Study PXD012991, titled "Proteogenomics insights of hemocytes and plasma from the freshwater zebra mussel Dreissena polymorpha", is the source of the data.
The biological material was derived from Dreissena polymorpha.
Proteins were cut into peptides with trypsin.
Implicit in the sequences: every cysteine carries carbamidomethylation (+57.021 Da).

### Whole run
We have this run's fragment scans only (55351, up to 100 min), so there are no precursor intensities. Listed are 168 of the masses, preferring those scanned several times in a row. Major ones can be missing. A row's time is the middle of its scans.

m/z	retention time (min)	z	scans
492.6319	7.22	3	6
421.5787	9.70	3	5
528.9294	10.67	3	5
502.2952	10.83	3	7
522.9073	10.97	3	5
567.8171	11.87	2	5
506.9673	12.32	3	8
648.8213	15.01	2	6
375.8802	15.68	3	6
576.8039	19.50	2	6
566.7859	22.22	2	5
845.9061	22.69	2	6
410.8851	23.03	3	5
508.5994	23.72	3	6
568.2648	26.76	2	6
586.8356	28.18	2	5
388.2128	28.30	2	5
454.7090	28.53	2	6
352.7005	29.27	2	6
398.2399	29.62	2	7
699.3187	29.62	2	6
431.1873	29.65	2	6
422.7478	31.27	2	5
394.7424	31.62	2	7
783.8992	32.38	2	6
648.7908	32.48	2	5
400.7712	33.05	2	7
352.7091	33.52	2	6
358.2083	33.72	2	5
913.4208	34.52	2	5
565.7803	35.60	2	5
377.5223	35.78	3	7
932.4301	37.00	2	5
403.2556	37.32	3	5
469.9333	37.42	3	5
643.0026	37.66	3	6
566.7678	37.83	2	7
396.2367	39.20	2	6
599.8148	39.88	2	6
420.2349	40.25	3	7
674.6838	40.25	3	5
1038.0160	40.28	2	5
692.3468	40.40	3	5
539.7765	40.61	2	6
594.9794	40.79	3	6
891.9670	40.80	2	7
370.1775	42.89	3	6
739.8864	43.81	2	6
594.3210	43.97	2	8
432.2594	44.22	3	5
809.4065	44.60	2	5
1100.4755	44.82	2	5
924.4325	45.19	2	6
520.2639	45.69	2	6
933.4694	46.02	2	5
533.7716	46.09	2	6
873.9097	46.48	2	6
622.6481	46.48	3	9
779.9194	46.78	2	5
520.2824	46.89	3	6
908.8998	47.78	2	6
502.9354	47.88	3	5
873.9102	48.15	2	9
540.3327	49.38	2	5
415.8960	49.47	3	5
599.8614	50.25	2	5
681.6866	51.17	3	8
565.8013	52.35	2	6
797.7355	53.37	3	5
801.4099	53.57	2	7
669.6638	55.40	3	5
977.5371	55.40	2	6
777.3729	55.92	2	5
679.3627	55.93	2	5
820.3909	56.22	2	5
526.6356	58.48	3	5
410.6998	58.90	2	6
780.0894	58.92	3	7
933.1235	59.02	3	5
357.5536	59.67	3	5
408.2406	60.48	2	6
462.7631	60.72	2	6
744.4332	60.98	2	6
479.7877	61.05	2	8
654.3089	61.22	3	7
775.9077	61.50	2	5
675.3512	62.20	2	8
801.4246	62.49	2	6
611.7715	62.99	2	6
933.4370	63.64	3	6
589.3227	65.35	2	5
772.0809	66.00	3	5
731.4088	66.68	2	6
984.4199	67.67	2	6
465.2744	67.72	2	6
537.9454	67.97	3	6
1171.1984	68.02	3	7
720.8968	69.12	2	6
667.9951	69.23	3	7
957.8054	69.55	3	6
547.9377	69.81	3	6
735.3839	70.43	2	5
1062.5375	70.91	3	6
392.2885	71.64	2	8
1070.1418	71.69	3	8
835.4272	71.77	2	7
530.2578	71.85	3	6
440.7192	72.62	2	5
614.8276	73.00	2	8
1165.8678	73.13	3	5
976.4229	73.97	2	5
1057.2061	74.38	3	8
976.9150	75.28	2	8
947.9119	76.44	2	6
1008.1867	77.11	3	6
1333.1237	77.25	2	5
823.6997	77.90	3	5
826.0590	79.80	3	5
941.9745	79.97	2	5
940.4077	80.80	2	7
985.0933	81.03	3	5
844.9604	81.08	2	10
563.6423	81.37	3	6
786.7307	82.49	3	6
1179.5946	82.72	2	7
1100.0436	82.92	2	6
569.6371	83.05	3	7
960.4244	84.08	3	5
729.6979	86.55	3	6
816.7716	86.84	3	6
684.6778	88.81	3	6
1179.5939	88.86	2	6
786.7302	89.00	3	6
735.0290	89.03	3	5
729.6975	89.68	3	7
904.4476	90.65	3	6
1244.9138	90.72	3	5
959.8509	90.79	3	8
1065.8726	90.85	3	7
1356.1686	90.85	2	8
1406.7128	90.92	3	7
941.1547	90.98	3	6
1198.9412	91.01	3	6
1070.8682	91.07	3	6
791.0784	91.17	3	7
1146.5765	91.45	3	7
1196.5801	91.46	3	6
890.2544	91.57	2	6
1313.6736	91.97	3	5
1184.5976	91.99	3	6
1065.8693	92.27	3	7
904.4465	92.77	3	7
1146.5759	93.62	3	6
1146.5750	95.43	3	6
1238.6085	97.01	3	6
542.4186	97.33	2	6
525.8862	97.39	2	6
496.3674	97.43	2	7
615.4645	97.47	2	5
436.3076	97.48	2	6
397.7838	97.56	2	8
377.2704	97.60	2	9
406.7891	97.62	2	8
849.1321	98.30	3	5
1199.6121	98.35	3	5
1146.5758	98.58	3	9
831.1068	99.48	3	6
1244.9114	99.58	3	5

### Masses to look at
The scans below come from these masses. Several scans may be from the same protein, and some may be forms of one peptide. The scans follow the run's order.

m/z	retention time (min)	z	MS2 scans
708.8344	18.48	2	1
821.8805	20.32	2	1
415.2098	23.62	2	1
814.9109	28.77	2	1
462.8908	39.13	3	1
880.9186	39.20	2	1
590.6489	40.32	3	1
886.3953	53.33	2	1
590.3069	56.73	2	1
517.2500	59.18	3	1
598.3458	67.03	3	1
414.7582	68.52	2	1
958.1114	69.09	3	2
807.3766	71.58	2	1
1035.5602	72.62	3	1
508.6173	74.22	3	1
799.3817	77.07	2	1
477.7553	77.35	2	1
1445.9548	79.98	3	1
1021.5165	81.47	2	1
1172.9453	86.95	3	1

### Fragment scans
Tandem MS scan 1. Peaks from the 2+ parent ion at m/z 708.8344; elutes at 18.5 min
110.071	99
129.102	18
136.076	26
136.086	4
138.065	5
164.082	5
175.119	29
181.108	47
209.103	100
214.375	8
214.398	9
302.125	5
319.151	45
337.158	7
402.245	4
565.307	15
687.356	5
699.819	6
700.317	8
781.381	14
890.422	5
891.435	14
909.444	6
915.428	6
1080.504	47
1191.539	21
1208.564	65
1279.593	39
Possible identities: {"HAQGNQSEYNLR": "very strong, 99%"}
Source protein: Transmembrane protein (DPMN_008341, A0A9D4MXW6)
Fragment ions:
209.103 b_2
110.071 imm H
1208.564 y_10
1080.504 y_9
181.108 a_2
319.151 b_3-H2O
1279.593 y_11
175.119 y_1
136.076 imm Y
1191.539 y_10-NH3
565.307 y_4
781.381 y_6
891.435 y_7-H2O
700.317 precursor-NH3^2+
337.158 b_3
909.444 y_7
402.245 y_3

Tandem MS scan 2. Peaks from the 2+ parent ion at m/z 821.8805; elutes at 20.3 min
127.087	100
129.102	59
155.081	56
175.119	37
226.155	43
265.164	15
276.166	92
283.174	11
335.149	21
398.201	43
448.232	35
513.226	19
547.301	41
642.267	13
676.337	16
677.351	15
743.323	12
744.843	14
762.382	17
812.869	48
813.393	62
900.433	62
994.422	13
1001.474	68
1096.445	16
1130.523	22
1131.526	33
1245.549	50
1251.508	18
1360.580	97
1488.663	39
Possible identities: {"GPKDDETSHEVLCR": "very strong, 99%"}
Source protein: ADF-H domain-containing protein (DPMN_051335, A0A9D4CIT1)
Fragment ions:
127.087 a_2
1360.580 y_11
1001.474 y_8
813.393 y_6
900.433 y_7
155.081 b_2
1245.549 y_10
812.869 precursor-H2O^2+
398.201 b_4
226.155 internal-PK
547.301 y_4
1488.663 y_12
175.119 y_1
448.232 y_3
1130.523 y_9
335.149 y_2
513.226 b_5
676.337 y_5
1096.445 b_10
265.164 b_3-H2O
744.843 y_12^2+
642.267 b_6
743.323 b_7
283.174 b_3

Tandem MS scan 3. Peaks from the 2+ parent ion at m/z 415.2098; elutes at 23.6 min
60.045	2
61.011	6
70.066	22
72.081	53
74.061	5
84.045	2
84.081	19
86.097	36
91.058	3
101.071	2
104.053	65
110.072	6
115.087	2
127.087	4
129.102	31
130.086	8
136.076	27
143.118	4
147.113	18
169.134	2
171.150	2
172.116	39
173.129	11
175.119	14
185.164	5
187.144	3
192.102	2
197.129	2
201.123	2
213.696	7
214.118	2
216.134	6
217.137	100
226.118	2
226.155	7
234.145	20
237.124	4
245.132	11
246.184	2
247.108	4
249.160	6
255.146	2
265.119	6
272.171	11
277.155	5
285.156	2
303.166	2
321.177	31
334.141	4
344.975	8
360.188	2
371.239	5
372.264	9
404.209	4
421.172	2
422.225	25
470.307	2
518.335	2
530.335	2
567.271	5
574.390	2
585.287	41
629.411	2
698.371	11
Possible identities: {"MLYTSSK": "very strong, 99%"}
Source protein: ADF-H domain-containing protein (DPMN_051335, A0A9D4CIT1)
Fragment ions:
217.137 a_2
104.053 imm M
585.287 y_5
86.097 imm L/I
321.177 y_3
129.102 y_1-H2O
136.076 imm Y
422.225 y_4
234.145 y_2
84.081 imm K-NH3
147.113 y_1
698.371 y_6
245.132 b_2
130.086 y_1-NH3
265.119 internal-YT
249.160 internal-LY-CO
216.134 y_2-H2O
74.061 imm T
277.155 internal-LY
567.271 y_5-H2O
247.108 internal-YT-H2O
237.124 internal-YT-CO
404.209 y_4-H2O
303.166 y_3-H2O
60.045 imm S

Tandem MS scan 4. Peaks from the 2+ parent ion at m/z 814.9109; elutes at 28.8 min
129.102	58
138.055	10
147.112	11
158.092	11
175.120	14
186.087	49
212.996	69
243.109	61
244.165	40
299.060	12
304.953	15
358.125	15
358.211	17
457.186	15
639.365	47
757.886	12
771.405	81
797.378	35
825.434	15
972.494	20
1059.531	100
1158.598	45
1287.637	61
Possible identities: {"NAGVEVSFADAHKQR": "very strong, 99%"}
Source protein: RRM domain-containing protein (DPMN_096810, A0A9D4L936)
Fragment ions:
1059.531 y_9
243.109 b_3
1287.637 y_11
186.087 b_2
639.365 y_5
1158.598 y_10
972.494 y_8
825.434 y_7
175.120 y_1
757.886 y_14^2+
158.092 a_2

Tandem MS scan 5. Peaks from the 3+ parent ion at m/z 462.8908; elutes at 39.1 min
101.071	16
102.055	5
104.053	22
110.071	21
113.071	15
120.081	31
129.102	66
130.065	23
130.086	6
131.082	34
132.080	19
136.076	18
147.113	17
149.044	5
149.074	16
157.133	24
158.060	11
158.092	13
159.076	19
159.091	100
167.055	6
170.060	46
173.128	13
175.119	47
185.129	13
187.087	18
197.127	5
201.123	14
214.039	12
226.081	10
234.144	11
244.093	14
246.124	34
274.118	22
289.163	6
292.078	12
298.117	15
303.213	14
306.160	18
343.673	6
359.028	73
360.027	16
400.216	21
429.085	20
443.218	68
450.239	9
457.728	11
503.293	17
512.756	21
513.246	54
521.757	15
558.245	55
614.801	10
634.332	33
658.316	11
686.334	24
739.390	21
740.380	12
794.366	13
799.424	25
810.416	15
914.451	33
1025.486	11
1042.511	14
Possible identities: {"ASWQDLKDHMR": "very strong, 99%"}
Source protein: RRM domain-containing protein (DPMN_096810, A0A9D4L936)
Fragment ions:
159.091 imm W
443.218 y_3
558.245 y_4
513.246 y_8-NH3^2+
175.119 y_1
246.124 internal-SW-CO
131.082 a_2
914.451 y_7
799.424 y_6
686.334 y_5
104.053 imm M
274.118 internal-SW
110.071 imm H
512.756 y_8-H2O^2+
400.216 y_6^2+
159.076 b_2
306.160 y_2
101.071 imm Q
521.757 y_8^2+
244.093 internal-QD
1042.511 y_8
158.092 y_1-NH3
658.316 y_10^2+
457.728 y_7^2+
1025.486 y_8-NH3
614.801 y_9^2+
343.673 y_5^2+

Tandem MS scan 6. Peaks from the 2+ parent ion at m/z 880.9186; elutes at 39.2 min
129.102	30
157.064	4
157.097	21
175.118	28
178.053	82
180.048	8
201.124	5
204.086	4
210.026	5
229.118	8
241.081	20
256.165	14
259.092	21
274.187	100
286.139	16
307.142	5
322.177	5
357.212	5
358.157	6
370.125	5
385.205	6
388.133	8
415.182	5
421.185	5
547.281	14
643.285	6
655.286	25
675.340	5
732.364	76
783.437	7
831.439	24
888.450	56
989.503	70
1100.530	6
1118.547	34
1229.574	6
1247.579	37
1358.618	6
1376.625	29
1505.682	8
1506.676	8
Possible identities: {"VGVEEEETGVGQSADVR": "very strong, 99%"}
Source protein: Cation/H+ exchanger transmembrane domain-containing protein (DPMN_143779, A0A9D4JPM0)
Fragment ions:
274.187 y_2
732.364 y_7
989.503 y_10
888.450 y_9
1247.579 y_12
1118.547 y_11
129.102 a_2
1376.625 y_13
175.118 y_1
831.439 y_8
157.097 b_2
259.092 internal-EE
241.081 internal-EE-H2O
286.139 internal-GVE
256.165 b_3
547.281 y_5
1506.676 y_14 iso1
388.133 internal-EEE
1505.682 y_14
229.118 internal-VE
1358.618 y_13-H2O
1229.574 y_12-H2O
385.205 b_4
1100.530 y_11-H2O
643.285 b_6
201.124 internal-VE-CO
415.182 internal-GVEE
357.212 a_4
370.125 internal-EEE-H2O
675.340 y_6

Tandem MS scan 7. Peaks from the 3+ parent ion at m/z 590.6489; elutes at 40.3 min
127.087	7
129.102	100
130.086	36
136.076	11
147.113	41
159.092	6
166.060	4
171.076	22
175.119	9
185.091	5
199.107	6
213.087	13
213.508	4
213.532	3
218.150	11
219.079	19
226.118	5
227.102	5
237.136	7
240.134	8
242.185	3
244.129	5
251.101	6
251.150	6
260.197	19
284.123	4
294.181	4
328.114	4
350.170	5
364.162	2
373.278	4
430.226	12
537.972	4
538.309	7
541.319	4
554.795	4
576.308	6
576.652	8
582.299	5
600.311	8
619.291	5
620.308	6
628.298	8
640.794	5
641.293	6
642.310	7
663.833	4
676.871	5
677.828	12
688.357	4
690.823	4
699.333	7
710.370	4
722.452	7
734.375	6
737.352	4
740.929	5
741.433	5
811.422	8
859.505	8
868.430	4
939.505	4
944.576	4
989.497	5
Possible identities: {"(carb)-DMKDKHLHSYVILK": "very weak, 20%", "DMK(carb)DKHLHSYVILK": "very weak, 10%", "DMKDK(carb)HLHSYVILK": "very weak, 5%", "anything else": "moderate, 65%"}
Same sequence; the site is what is uncertain.
Source protein: ADF-H domain-containing protein (DPMN_051335, A0A9D4CIT1), if the peptide is right
Fragment ions, assuming the first:
129.102 y_1-H2O
147.113 y_1
130.086 y_1-NH3
260.197 y_2
136.076 imm Y
859.505 y_7
722.452 y_6
699.333 b_11^2+
538.309 y_13^3+ iso1
641.293 b_10-NH3^2+
350.170 internal-SYV
741.433 y_12^2+ iso1
640.794 b_10-H2O^2+
740.929 y_12^2+
690.823 b_11-NH3^2+
537.972 y_13^3+
373.278 y_3
242.185 y_2-H2O

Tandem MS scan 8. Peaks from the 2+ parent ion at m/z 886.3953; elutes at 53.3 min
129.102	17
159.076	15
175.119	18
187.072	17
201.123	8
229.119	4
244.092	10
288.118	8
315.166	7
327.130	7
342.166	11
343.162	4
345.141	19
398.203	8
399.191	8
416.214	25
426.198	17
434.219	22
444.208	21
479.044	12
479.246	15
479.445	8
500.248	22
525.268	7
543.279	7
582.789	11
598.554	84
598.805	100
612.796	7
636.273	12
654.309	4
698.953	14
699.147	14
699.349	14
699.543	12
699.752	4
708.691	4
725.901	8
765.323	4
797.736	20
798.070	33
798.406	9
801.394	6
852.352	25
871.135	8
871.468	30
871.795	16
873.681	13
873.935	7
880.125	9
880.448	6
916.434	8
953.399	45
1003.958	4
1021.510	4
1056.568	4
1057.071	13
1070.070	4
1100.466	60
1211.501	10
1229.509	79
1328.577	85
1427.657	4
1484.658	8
Possible identities: {"TGEGVVEFTSESDMQR": "very strong, 99%"}
Source protein: RRM domain-containing protein (DPMN_096810, A0A9D4L936)
Fragment ions:
1328.577 y_11
1229.509 y_10
1100.466 y_9
953.399 y_8
416.214 a_5
852.352 y_7
434.219 y_3
444.208 b_5
345.141 b_4
175.119 y_1
187.072 internal-GE
426.198 b_5-H2O
159.076 b_2
636.273 y_5
244.092 internal-GEG
1211.501 y_10-H2O
1484.658 y_13
201.123 internal-VE-CO
288.118 b_3
327.130 b_4-H2O
525.268 b_6-H2O
543.279 b_6
229.119 internal-VE
1427.657 y_12
765.323 y_6
343.162 internal-GEGV
654.309 b_7-H2O

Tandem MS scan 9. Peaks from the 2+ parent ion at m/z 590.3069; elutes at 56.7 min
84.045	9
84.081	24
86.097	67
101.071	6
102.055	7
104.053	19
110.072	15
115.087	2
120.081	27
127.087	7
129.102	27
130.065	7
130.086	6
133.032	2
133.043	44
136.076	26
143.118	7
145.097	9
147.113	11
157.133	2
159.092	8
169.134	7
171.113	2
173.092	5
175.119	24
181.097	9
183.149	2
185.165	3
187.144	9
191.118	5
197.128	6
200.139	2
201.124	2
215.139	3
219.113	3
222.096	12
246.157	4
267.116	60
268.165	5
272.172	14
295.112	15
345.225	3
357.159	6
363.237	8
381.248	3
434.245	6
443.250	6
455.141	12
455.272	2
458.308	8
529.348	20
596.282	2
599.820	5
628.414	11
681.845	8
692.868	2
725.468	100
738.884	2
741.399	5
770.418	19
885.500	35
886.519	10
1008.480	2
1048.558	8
Possible identities: {"MYCPVAIVAR": "very strong, 99%"}
Source protein: Cytochrome P450 (DPMN_035140, A0A9D4M6Z3)
Fragment ions:
725.468 y_7
86.097 imm L/I
267.116 a_2
133.043 imm C(cam)
885.500 y_8
136.076 imm Y
175.119 y_1
529.348 y_5
104.053 imm M
295.112 b_2
455.141 b_3
628.414 y_6
458.308 y_4
1048.558 y_9
363.237 y_7^2+
143.118 internal-VA-CO
169.134 internal-PV-CO
357.159 internal-CPV
197.128 internal-PV
443.250 y_8^2+
268.165 internal-PVA
246.157 y_2
345.225 y_3
381.248 internal-PVAI
171.113 internal-VA

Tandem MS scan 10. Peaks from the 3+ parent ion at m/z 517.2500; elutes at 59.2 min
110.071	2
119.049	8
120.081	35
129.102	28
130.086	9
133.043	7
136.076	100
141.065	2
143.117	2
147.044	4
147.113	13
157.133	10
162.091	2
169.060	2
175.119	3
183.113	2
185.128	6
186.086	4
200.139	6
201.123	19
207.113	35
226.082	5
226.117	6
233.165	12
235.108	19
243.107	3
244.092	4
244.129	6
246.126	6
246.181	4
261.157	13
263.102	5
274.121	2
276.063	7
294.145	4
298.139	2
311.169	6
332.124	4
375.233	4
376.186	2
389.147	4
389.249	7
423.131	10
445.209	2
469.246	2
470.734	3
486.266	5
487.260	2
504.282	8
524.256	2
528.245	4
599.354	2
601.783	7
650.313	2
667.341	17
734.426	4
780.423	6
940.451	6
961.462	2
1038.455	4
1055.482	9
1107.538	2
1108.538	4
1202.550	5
Possible identities: {"YALFDCIYDKNK": "very strong, 99%"}
Source protein: ADF-H domain-containing protein (DPMN_051335, A0A9D4CIT1)
Fragment ions:
136.076 imm Y
207.113 a_2
120.081 imm F
129.102 y_1-H2O
235.108 b_2
667.341 y_5
147.113 y_1
261.157 y_2
423.131 internal-FDC
157.133 internal-AL-CO
1055.482 y_8
130.086 y_1-NH3
504.282 y_4
133.043 imm C(cam)
276.063 internal-DC
389.249 y_3
601.783 y_9^2+
244.129 y_2-NH3
185.128 internal-AL
940.451 y_7
780.423 y_6
246.126 internal-CI-CO
486.266 y_4-H2O
263.102 internal-FD
1202.550 y_9
389.147 internal-DCI
528.245 y_8^2+
1038.455 y_8-NH3
470.734 y_7^2+
650.313 y_5-NH3
376.186 internal-LFD
274.121 internal-CI

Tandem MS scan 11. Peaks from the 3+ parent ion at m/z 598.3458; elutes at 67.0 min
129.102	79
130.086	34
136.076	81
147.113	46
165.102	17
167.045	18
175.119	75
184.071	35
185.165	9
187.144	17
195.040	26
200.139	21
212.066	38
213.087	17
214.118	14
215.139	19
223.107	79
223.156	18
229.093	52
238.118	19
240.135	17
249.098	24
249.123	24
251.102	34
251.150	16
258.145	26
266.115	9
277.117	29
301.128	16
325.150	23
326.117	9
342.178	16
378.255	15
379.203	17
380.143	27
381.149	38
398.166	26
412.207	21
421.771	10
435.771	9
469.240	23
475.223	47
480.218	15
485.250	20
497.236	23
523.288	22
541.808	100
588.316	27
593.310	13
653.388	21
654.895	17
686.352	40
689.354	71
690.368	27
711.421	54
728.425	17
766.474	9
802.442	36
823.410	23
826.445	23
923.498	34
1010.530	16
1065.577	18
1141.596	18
Possible identities: {"LRRPFLSPDIIFYR": "very strong, 99%"}
Source protein: Cytochrome P450 (DPMN_035140, A0A9D4M6Z3)
Fragment ions:
541.808 b_9^2+
136.076 imm Y
175.119 y_1
711.421 y_5
923.498 y_7
826.445 y_6
653.388 b_5-NH3
485.250 y_3
1065.577 b_9-NH3
654.895 b_11^2+
728.425 b_12^2+
1010.530 y_8
766.474 b_6-NH3
435.771 b_7^2+

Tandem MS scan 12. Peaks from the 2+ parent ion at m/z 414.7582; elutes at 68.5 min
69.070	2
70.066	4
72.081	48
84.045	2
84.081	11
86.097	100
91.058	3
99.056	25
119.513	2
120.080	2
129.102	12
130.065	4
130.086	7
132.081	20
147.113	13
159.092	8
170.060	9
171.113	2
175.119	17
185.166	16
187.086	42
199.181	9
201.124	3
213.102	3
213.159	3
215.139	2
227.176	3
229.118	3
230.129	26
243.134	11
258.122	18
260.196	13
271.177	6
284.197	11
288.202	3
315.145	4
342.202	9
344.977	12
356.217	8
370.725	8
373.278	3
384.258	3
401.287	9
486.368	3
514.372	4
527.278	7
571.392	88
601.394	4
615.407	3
Possible identities: {"AWGLLIR": "very strong, 99%"}
Source protein: carnitine O-palmitoyltransferase (DPMN_049597, A0A9D4CFV6)
Fragment ions:
86.097 imm L/I
571.392 y_5
230.129 a_2
258.122 b_2
175.119 y_1
284.197 internal-GLL
199.181 internal-LL-CO
401.287 y_3
159.092 imm W
370.725 y_6-NH3^2+
271.177 y_2-NH3
315.145 b_3
514.372 y_4
288.202 y_2
227.176 internal-LL
384.258 y_3-NH3
171.113 internal-GL

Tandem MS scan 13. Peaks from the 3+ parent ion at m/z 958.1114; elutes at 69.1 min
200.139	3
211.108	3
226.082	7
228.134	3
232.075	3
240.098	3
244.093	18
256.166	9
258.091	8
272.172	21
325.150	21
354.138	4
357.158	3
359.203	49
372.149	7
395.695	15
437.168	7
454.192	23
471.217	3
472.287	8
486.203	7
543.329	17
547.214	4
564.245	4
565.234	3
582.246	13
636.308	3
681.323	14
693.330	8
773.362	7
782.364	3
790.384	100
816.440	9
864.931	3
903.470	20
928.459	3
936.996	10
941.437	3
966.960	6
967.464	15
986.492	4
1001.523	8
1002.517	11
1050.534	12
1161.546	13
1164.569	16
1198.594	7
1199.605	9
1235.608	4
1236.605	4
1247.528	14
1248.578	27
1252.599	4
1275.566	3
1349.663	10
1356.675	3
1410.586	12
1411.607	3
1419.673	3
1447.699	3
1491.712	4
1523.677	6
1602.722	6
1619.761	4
Possible identities: {"VKLSTDGNDDSDYINANFLPGYNSPR": "strong, 90%"}
Source protein: protein-tyrosine-phosphatase (DPMN_013076, A0A9D4N782)
Fragment ions:
790.384 y_7
359.203 y_3
1248.578 b_23-H2O^2+
272.172 y_2
903.470 y_8
1164.569 y_10
395.695 y_7^2+
1247.528 b_12
1050.534 y_9
1410.586 b_13
1349.663 y_12
256.166 b_5-H2O^2+
693.330 y_6
773.362 y_7-NH3
1523.677 b_14
1236.605 y_11 iso1
1235.608 y_11
200.139 internal-IN-CO
636.308 y_5
228.134 internal-IN

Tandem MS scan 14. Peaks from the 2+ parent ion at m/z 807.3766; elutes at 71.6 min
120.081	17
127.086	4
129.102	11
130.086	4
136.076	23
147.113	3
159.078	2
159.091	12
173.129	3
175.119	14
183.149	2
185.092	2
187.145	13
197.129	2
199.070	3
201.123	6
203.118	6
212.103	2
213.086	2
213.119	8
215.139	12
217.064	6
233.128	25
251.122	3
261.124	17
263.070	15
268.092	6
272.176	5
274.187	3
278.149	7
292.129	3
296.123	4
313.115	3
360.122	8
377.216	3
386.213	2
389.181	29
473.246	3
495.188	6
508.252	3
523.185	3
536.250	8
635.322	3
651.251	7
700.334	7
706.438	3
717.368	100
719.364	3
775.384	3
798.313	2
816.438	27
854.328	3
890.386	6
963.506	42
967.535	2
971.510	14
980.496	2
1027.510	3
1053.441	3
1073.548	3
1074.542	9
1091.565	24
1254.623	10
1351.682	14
Possible identities: {"M(ox)DPYQFVPFSGGPR": "very strong, 99%"}
Source protein: Cytochrome P450 (DPMN_035140, A0A9D4M6Z3)
Fragment ions:
717.368 y_7
963.506 y_9
389.181 internal-PYQ
816.438 y_8
233.128 internal-PY-CO
1091.565 y_10
136.076 imm Y
120.081 imm F
261.124 internal-PY
263.070 b_2
175.119 y_1
1351.682 y_12
1254.623 y_11
1074.542 y_10-NH3
536.250 internal-PYQF
360.122 b_3
651.251 b_5
495.188 a_4
296.123 b_3-CH4SO
635.322 internal-PYQFV
199.070 b_2-CH4SO
473.246 y_5
523.185 b_4
1073.548 y_10-H2O
292.129 internal-YQ
213.086 internal-DP
798.313 b_6
185.092 internal-DP-CO
386.213 y_4
212.103 internal-GGP
197.129 internal-VP

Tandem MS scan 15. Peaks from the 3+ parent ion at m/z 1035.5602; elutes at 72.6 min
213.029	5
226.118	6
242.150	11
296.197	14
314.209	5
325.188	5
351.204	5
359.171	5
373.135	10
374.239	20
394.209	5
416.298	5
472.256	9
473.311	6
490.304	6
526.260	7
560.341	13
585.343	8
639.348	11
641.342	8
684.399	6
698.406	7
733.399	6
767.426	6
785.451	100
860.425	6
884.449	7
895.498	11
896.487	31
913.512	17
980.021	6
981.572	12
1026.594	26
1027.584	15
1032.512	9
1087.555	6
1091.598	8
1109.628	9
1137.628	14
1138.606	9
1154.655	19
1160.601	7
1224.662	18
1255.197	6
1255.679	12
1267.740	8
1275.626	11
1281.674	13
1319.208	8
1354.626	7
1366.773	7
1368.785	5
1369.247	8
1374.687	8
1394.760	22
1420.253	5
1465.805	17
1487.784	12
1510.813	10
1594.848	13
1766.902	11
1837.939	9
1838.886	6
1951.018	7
Possible identities: {"GPITVQSIQGAIRSGT(fo)PQVVNISGQNTPTR": "very weak, 25%", "GPITVQS(fo)IQGAIRSGTPQVVNISGQNTPTR": "very weak, 5%", "GPITVQSIQGAIRS(fo)GTPQVVNISGQNTPTR": "very weak, 5%", "anything else": "moderate, 65%"}
Same sequence; the site is what is uncertain.
Source protein: Host cell factor Kelch-repeats domain-containing protein (DPMN_005634, A0A9D4MQ12), if the peptide is right
Fragment ions, assuming the first:
1465.805 b_15
1594.848 b_16
1766.902 y_17-NH3
1510.813 y_14
1319.208 y_25^2+
733.399 b_15^2+
1087.555 y_10
860.425 y_8
351.204 b_4-H2O

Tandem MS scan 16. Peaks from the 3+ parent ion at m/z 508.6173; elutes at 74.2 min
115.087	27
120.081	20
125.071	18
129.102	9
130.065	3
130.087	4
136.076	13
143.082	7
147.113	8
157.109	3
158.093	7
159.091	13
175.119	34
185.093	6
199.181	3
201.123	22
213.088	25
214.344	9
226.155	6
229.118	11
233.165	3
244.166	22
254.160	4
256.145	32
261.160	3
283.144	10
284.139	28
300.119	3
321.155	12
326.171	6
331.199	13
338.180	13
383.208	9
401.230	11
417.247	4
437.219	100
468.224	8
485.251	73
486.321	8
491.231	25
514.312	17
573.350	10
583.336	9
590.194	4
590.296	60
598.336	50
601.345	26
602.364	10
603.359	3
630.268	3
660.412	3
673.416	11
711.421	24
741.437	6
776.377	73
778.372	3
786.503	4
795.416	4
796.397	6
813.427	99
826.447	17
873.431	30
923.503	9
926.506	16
Against scan 11, the neutral mass is about 269.19 Da lighter. The peaks in common include that scan's y_1, y_3, y_5, y_6 and y_7.
Possible identities: {"RPFLSPDIIFYR": "very strong, 99%"}
Source protein: Cytochrome P450 (DPMN_035140, A0A9D4M6Z3)
Fragment ions:
813.427 b_7
485.251 y_3
598.336 y_4
175.119 y_1
601.345 b_5
213.088 internal-PD
711.421 y_5
201.123 internal-LS
120.081 imm F
514.312 b_4
826.447 y_6
926.506 b_8
338.180 y_2
136.076 imm Y
321.155 y_2-NH3
401.230 b_3
229.118 internal-DI
573.350 a_5
923.503 y_7
583.336 b_5-H2O
486.321 a_4
468.224 y_3-NH3
158.093 y_1-NH3
796.397 b_7-NH3
185.093 internal-SP
326.171 internal-PDI
254.160 b_2
795.416 b_7-H2O
300.119 internal-SPD
233.165 internal-FL-CO
157.109 y_1-H2O
261.160 internal-FL

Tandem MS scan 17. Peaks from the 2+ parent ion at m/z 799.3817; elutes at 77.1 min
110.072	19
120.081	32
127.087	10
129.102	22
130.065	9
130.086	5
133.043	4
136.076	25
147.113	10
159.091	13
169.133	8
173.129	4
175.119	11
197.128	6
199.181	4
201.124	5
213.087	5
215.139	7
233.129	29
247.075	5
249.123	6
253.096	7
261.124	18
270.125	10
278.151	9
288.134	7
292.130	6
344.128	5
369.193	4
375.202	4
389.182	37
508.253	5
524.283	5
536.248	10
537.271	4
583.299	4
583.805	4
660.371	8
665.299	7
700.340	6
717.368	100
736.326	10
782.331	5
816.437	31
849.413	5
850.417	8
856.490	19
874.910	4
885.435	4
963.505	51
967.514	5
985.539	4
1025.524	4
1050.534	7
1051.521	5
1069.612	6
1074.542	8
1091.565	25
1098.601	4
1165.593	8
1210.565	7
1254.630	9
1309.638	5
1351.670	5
Compared with scan 14, the neutral mass is about 15.99 Da lighter. Shared peaks include scan 14's y_1, y_7, y_8, y_9, y_10, y_11 and y_12. Moved by the same mass: that scan's b_2 to 247.075, b_3 to 344.128.
Possible identities: {"MDPYQFVPFSGGPR": "strong, 90%"}
Source protein: Cytochrome P450 (DPMN_035140, A0A9D4M6Z3)
Fragment ions:
717.368 y_7
963.505 y_9
389.182 internal-PYQ
120.081 imm F
816.437 y_8
233.129 internal-PY-CO
1091.565 y_10
136.076 imm Y
261.124 internal-PY
175.119 y_1
536.248 internal-PYQF
1254.630 y_11
169.133 internal-VP-CO
1074.542 y_10-NH3
197.128 internal-VP
700.340 y_7-NH3
292.130 internal-YQ
247.075 b_2
344.128 b_3
1351.670 y_12
213.087 internal-DP
369.193 y_4-NH3
375.202 internal-QFV

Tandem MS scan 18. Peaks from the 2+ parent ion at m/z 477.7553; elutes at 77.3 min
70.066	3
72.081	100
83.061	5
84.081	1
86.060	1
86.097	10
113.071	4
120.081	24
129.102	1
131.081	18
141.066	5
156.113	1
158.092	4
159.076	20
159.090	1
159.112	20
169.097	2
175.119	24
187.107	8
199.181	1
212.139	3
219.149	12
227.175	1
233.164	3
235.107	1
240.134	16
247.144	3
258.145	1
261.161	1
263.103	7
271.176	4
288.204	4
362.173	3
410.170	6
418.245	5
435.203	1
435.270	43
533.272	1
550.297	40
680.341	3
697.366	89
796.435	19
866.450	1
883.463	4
Possible identities: {"ASVFDFIR": "very strong, 99%"}
Source protein: Transmembrane protein (DPMN_008341, A0A9D4MXW6)
Fragment ions:
72.081 imm V
697.366 y_5
435.270 y_3
550.297 y_4
120.081 imm F
175.119 y_1
159.112 internal-SV-CO
159.076 b_2
796.435 y_6
131.081 a_2
240.134 b_3-H2O
219.149 internal-VF-CO
86.097 imm L/I
187.107 internal-SV
263.103 internal-FD
410.170 internal-FDF
418.245 y_3-NH3
141.066 b_2-H2O
271.176 y_2-NH3
883.463 y_7
158.092 y_1-NH3
288.204 y_2
233.164 internal-FI-CO
362.173 internal-VFD
247.144 internal-VF
680.341 y_5-NH3
169.097 internal-SV-H2O
235.107 internal-FD-CO
258.145 b_3
533.272 y_4-NH3
261.161 internal-FI

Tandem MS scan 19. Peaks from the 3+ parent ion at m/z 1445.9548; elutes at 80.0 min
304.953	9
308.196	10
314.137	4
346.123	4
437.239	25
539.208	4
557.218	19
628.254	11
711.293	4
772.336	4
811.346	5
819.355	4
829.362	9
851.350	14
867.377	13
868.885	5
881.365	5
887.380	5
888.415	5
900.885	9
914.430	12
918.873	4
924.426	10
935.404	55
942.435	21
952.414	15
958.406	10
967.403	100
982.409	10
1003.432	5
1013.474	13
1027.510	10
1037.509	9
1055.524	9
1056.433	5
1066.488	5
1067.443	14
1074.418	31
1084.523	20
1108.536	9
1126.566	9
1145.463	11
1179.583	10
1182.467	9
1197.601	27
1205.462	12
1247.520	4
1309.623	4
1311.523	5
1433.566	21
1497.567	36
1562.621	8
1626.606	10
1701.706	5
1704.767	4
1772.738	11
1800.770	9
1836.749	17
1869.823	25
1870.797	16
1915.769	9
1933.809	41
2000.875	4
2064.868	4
Possible identities: unknown

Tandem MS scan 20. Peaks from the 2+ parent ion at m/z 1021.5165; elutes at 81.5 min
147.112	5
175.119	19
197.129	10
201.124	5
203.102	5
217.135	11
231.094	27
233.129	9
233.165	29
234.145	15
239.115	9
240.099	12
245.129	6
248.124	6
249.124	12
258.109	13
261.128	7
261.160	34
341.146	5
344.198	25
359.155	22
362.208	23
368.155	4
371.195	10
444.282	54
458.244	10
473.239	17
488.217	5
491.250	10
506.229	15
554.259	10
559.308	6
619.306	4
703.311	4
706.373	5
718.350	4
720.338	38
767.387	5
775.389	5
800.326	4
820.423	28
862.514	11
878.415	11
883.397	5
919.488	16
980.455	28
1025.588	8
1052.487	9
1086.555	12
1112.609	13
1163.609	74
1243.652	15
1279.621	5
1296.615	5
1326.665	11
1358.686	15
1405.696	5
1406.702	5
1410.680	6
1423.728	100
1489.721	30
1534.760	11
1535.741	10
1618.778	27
Possible identities: {"IFTEQPYPFVNFDPISK": "very strong, 99%"}
Source protein: Inositol polyphosphate-related phosphatase domain-containing protein (DPMN_012934, A0A9D4N6F7)
Fragment ions:
1423.728 y_12
1163.609 y_10
444.282 y_4
720.338 internal-PFVNFD
261.160 b_2
233.165 a_2
820.423 y_7
344.198 b_3-H2O
362.208 b_3
359.155 internal-TEQ
473.239 b_4-H2O
919.488 y_8
234.145 y_2
258.109 internal-EQ
249.124 internal-FT
240.099 internal-EQ-H2O
1326.665 y_11
217.135 internal-PF-CO
1534.760 y_13-NH3
491.250 b_4
245.129 internal-PF
559.308 y_5
1406.702 y_12-NH3
706.373 y_6
147.112 y_1
341.146 internal-TEQ-H2O
201.124 internal-IS
767.387 y_13-H2O^2+
619.306 b_5
718.350 internal-PYPFVN

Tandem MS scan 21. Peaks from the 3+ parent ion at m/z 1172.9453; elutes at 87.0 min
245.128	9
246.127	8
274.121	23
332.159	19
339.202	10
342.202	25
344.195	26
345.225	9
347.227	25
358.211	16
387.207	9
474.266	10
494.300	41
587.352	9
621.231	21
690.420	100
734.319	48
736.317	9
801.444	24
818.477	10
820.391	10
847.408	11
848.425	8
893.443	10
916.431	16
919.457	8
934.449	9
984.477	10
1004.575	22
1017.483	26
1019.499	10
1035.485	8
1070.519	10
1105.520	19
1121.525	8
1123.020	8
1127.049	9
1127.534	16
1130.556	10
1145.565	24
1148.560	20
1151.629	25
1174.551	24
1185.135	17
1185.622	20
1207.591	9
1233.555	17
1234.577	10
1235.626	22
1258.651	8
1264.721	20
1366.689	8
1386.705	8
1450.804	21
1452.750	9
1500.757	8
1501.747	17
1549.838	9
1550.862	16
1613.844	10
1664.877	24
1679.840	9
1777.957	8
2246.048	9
Possible identities: {"IPFSCELSLTPTQQHLDVADLFSVQPVFLSK": "very strong, 99%"}
Source protein: Uncharacterized protein (DPMN_008110, A0A9D4MXG4)
Fragment ions:
690.420 y_6
734.319 b_6
494.300 y_4
344.195 internal-PVF
1151.629 y_10
347.227 y_3
1664.877 y_15
801.444 y_7-NH3
1004.575 y_9
621.231 internal-PFSCE
1450.804 y_13
1264.721 y_11
1148.560 b_10
332.159 internal-PFS
1185.135 y_21^2+
358.211 b_3
916.431 b_8-H2O
847.408 b_7
1130.556 b_10-H2O
818.477 y_7
984.477 b_17^2+
934.449 b_8
1549.838 y_14
1127.049 b_20^2+
245.128 internal-PF
1777.957 y_16

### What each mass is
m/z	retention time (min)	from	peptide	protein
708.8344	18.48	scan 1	HAQGNQSEYNLR	Transmembrane protein (A0A9D4MXW6)
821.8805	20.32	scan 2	GPKDDETSHEVLCR	ADF-H domain-containing protein (A0A9D4CIT1)
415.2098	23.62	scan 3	MLYTSSK	ADF-H domain-containing protein (A0A9D4CIT1)
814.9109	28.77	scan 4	NAGVEVSFADAHKQR	RRM domain-containing protein (A0A9D4L936)
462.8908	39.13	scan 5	ASWQDLKDHMR	RRM domain-containing protein (A0A9D4L936)
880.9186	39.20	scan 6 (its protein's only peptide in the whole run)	VGVEEEETGVGQSADVR	Cation/H+ exchanger transmembrane domain-containing protein (A0A9D4JPM0) (rests on one peptide)
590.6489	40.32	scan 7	(carb)-DMKDKHLHSYVILK (only a guess)	ADF-H domain-containing protein (A0A9D4CIT1), if the peptide is right
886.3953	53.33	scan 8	TGEGVVEFTSESDMQR	RRM domain-containing protein (A0A9D4L936)
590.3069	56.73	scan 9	MYCPVAIVAR	Cytochrome P450 (A0A9D4M6Z3)
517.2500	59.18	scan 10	YALFDCIYDKNK	ADF-H domain-containing protein (A0A9D4CIT1)
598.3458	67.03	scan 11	LRRPFLSPDIIFYR	Cytochrome P450 (A0A9D4M6Z3)
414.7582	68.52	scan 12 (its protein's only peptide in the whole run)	AWGLLIR	carnitine O-palmitoyltransferase (A0A9D4CFV6) (rests on one peptide)
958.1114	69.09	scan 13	VKLSTDGNDDSDYINANFLPGYNSPR	protein-tyrosine-phosphatase (A0A9D4N782)
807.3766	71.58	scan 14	M(ox)DPYQFVPFSGGPR	Cytochrome P450 (A0A9D4M6Z3)
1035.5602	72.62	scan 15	GPITVQSIQGAIRSGT(fo)PQVVNISGQNTPTR (only a guess)	Host cell factor Kelch-repeats domain-containing protein (A0A9D4MQ12), if the peptide is right
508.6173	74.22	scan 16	RPFLSPDIIFYR	Cytochrome P450 (A0A9D4M6Z3)
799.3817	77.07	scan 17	MDPYQFVPFSGGPR	Cytochrome P450 (A0A9D4M6Z3)
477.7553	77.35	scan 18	ASVFDFIR	Transmembrane protein (A0A9D4MXW6)
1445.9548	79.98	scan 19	no label	-
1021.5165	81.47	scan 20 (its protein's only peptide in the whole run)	IFTEQPYPFVNFDPISK	Inositol polyphosphate-related phosphatase domain-containing protein (A0A9D4N6F7) (rests on one peptide)
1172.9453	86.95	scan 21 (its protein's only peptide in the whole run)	IPFSCELSLTPTQQHLDVADLFSVQPVFLSK	Uncharacterized protein (A0A9D4MXG4) (rests on one peptide)

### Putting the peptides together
- Scans 1 and 18: 2 peptides of Transmembrane protein (DPMN_008341, A0A9D4MXW6). These scans cover residues 2-9 and 278-289 of its 293 residues.
- Scans 2, 3 and 10: 3 peptides of ADF-H domain-containing protein (DPMN_051335, A0A9D4CIT1). These scans cover residues 44-57, 70-81 and 102-108 of its 144 residues. Scan 7 may belong here too.
- Scans 4, 5 and 8: 3 peptides of RRM domain-containing protein (DPMN_096810, A0A9D4L936). These scans cover residues 153-194 of its 268 residues.
- Scans 9, 11, 14, 16 and 17: 4 peptides of Cytochrome P450 (DPMN_035140, A0A9D4M6Z3). These scans cover residues 246-259, 393-402 and 455-468 of its 531 residues.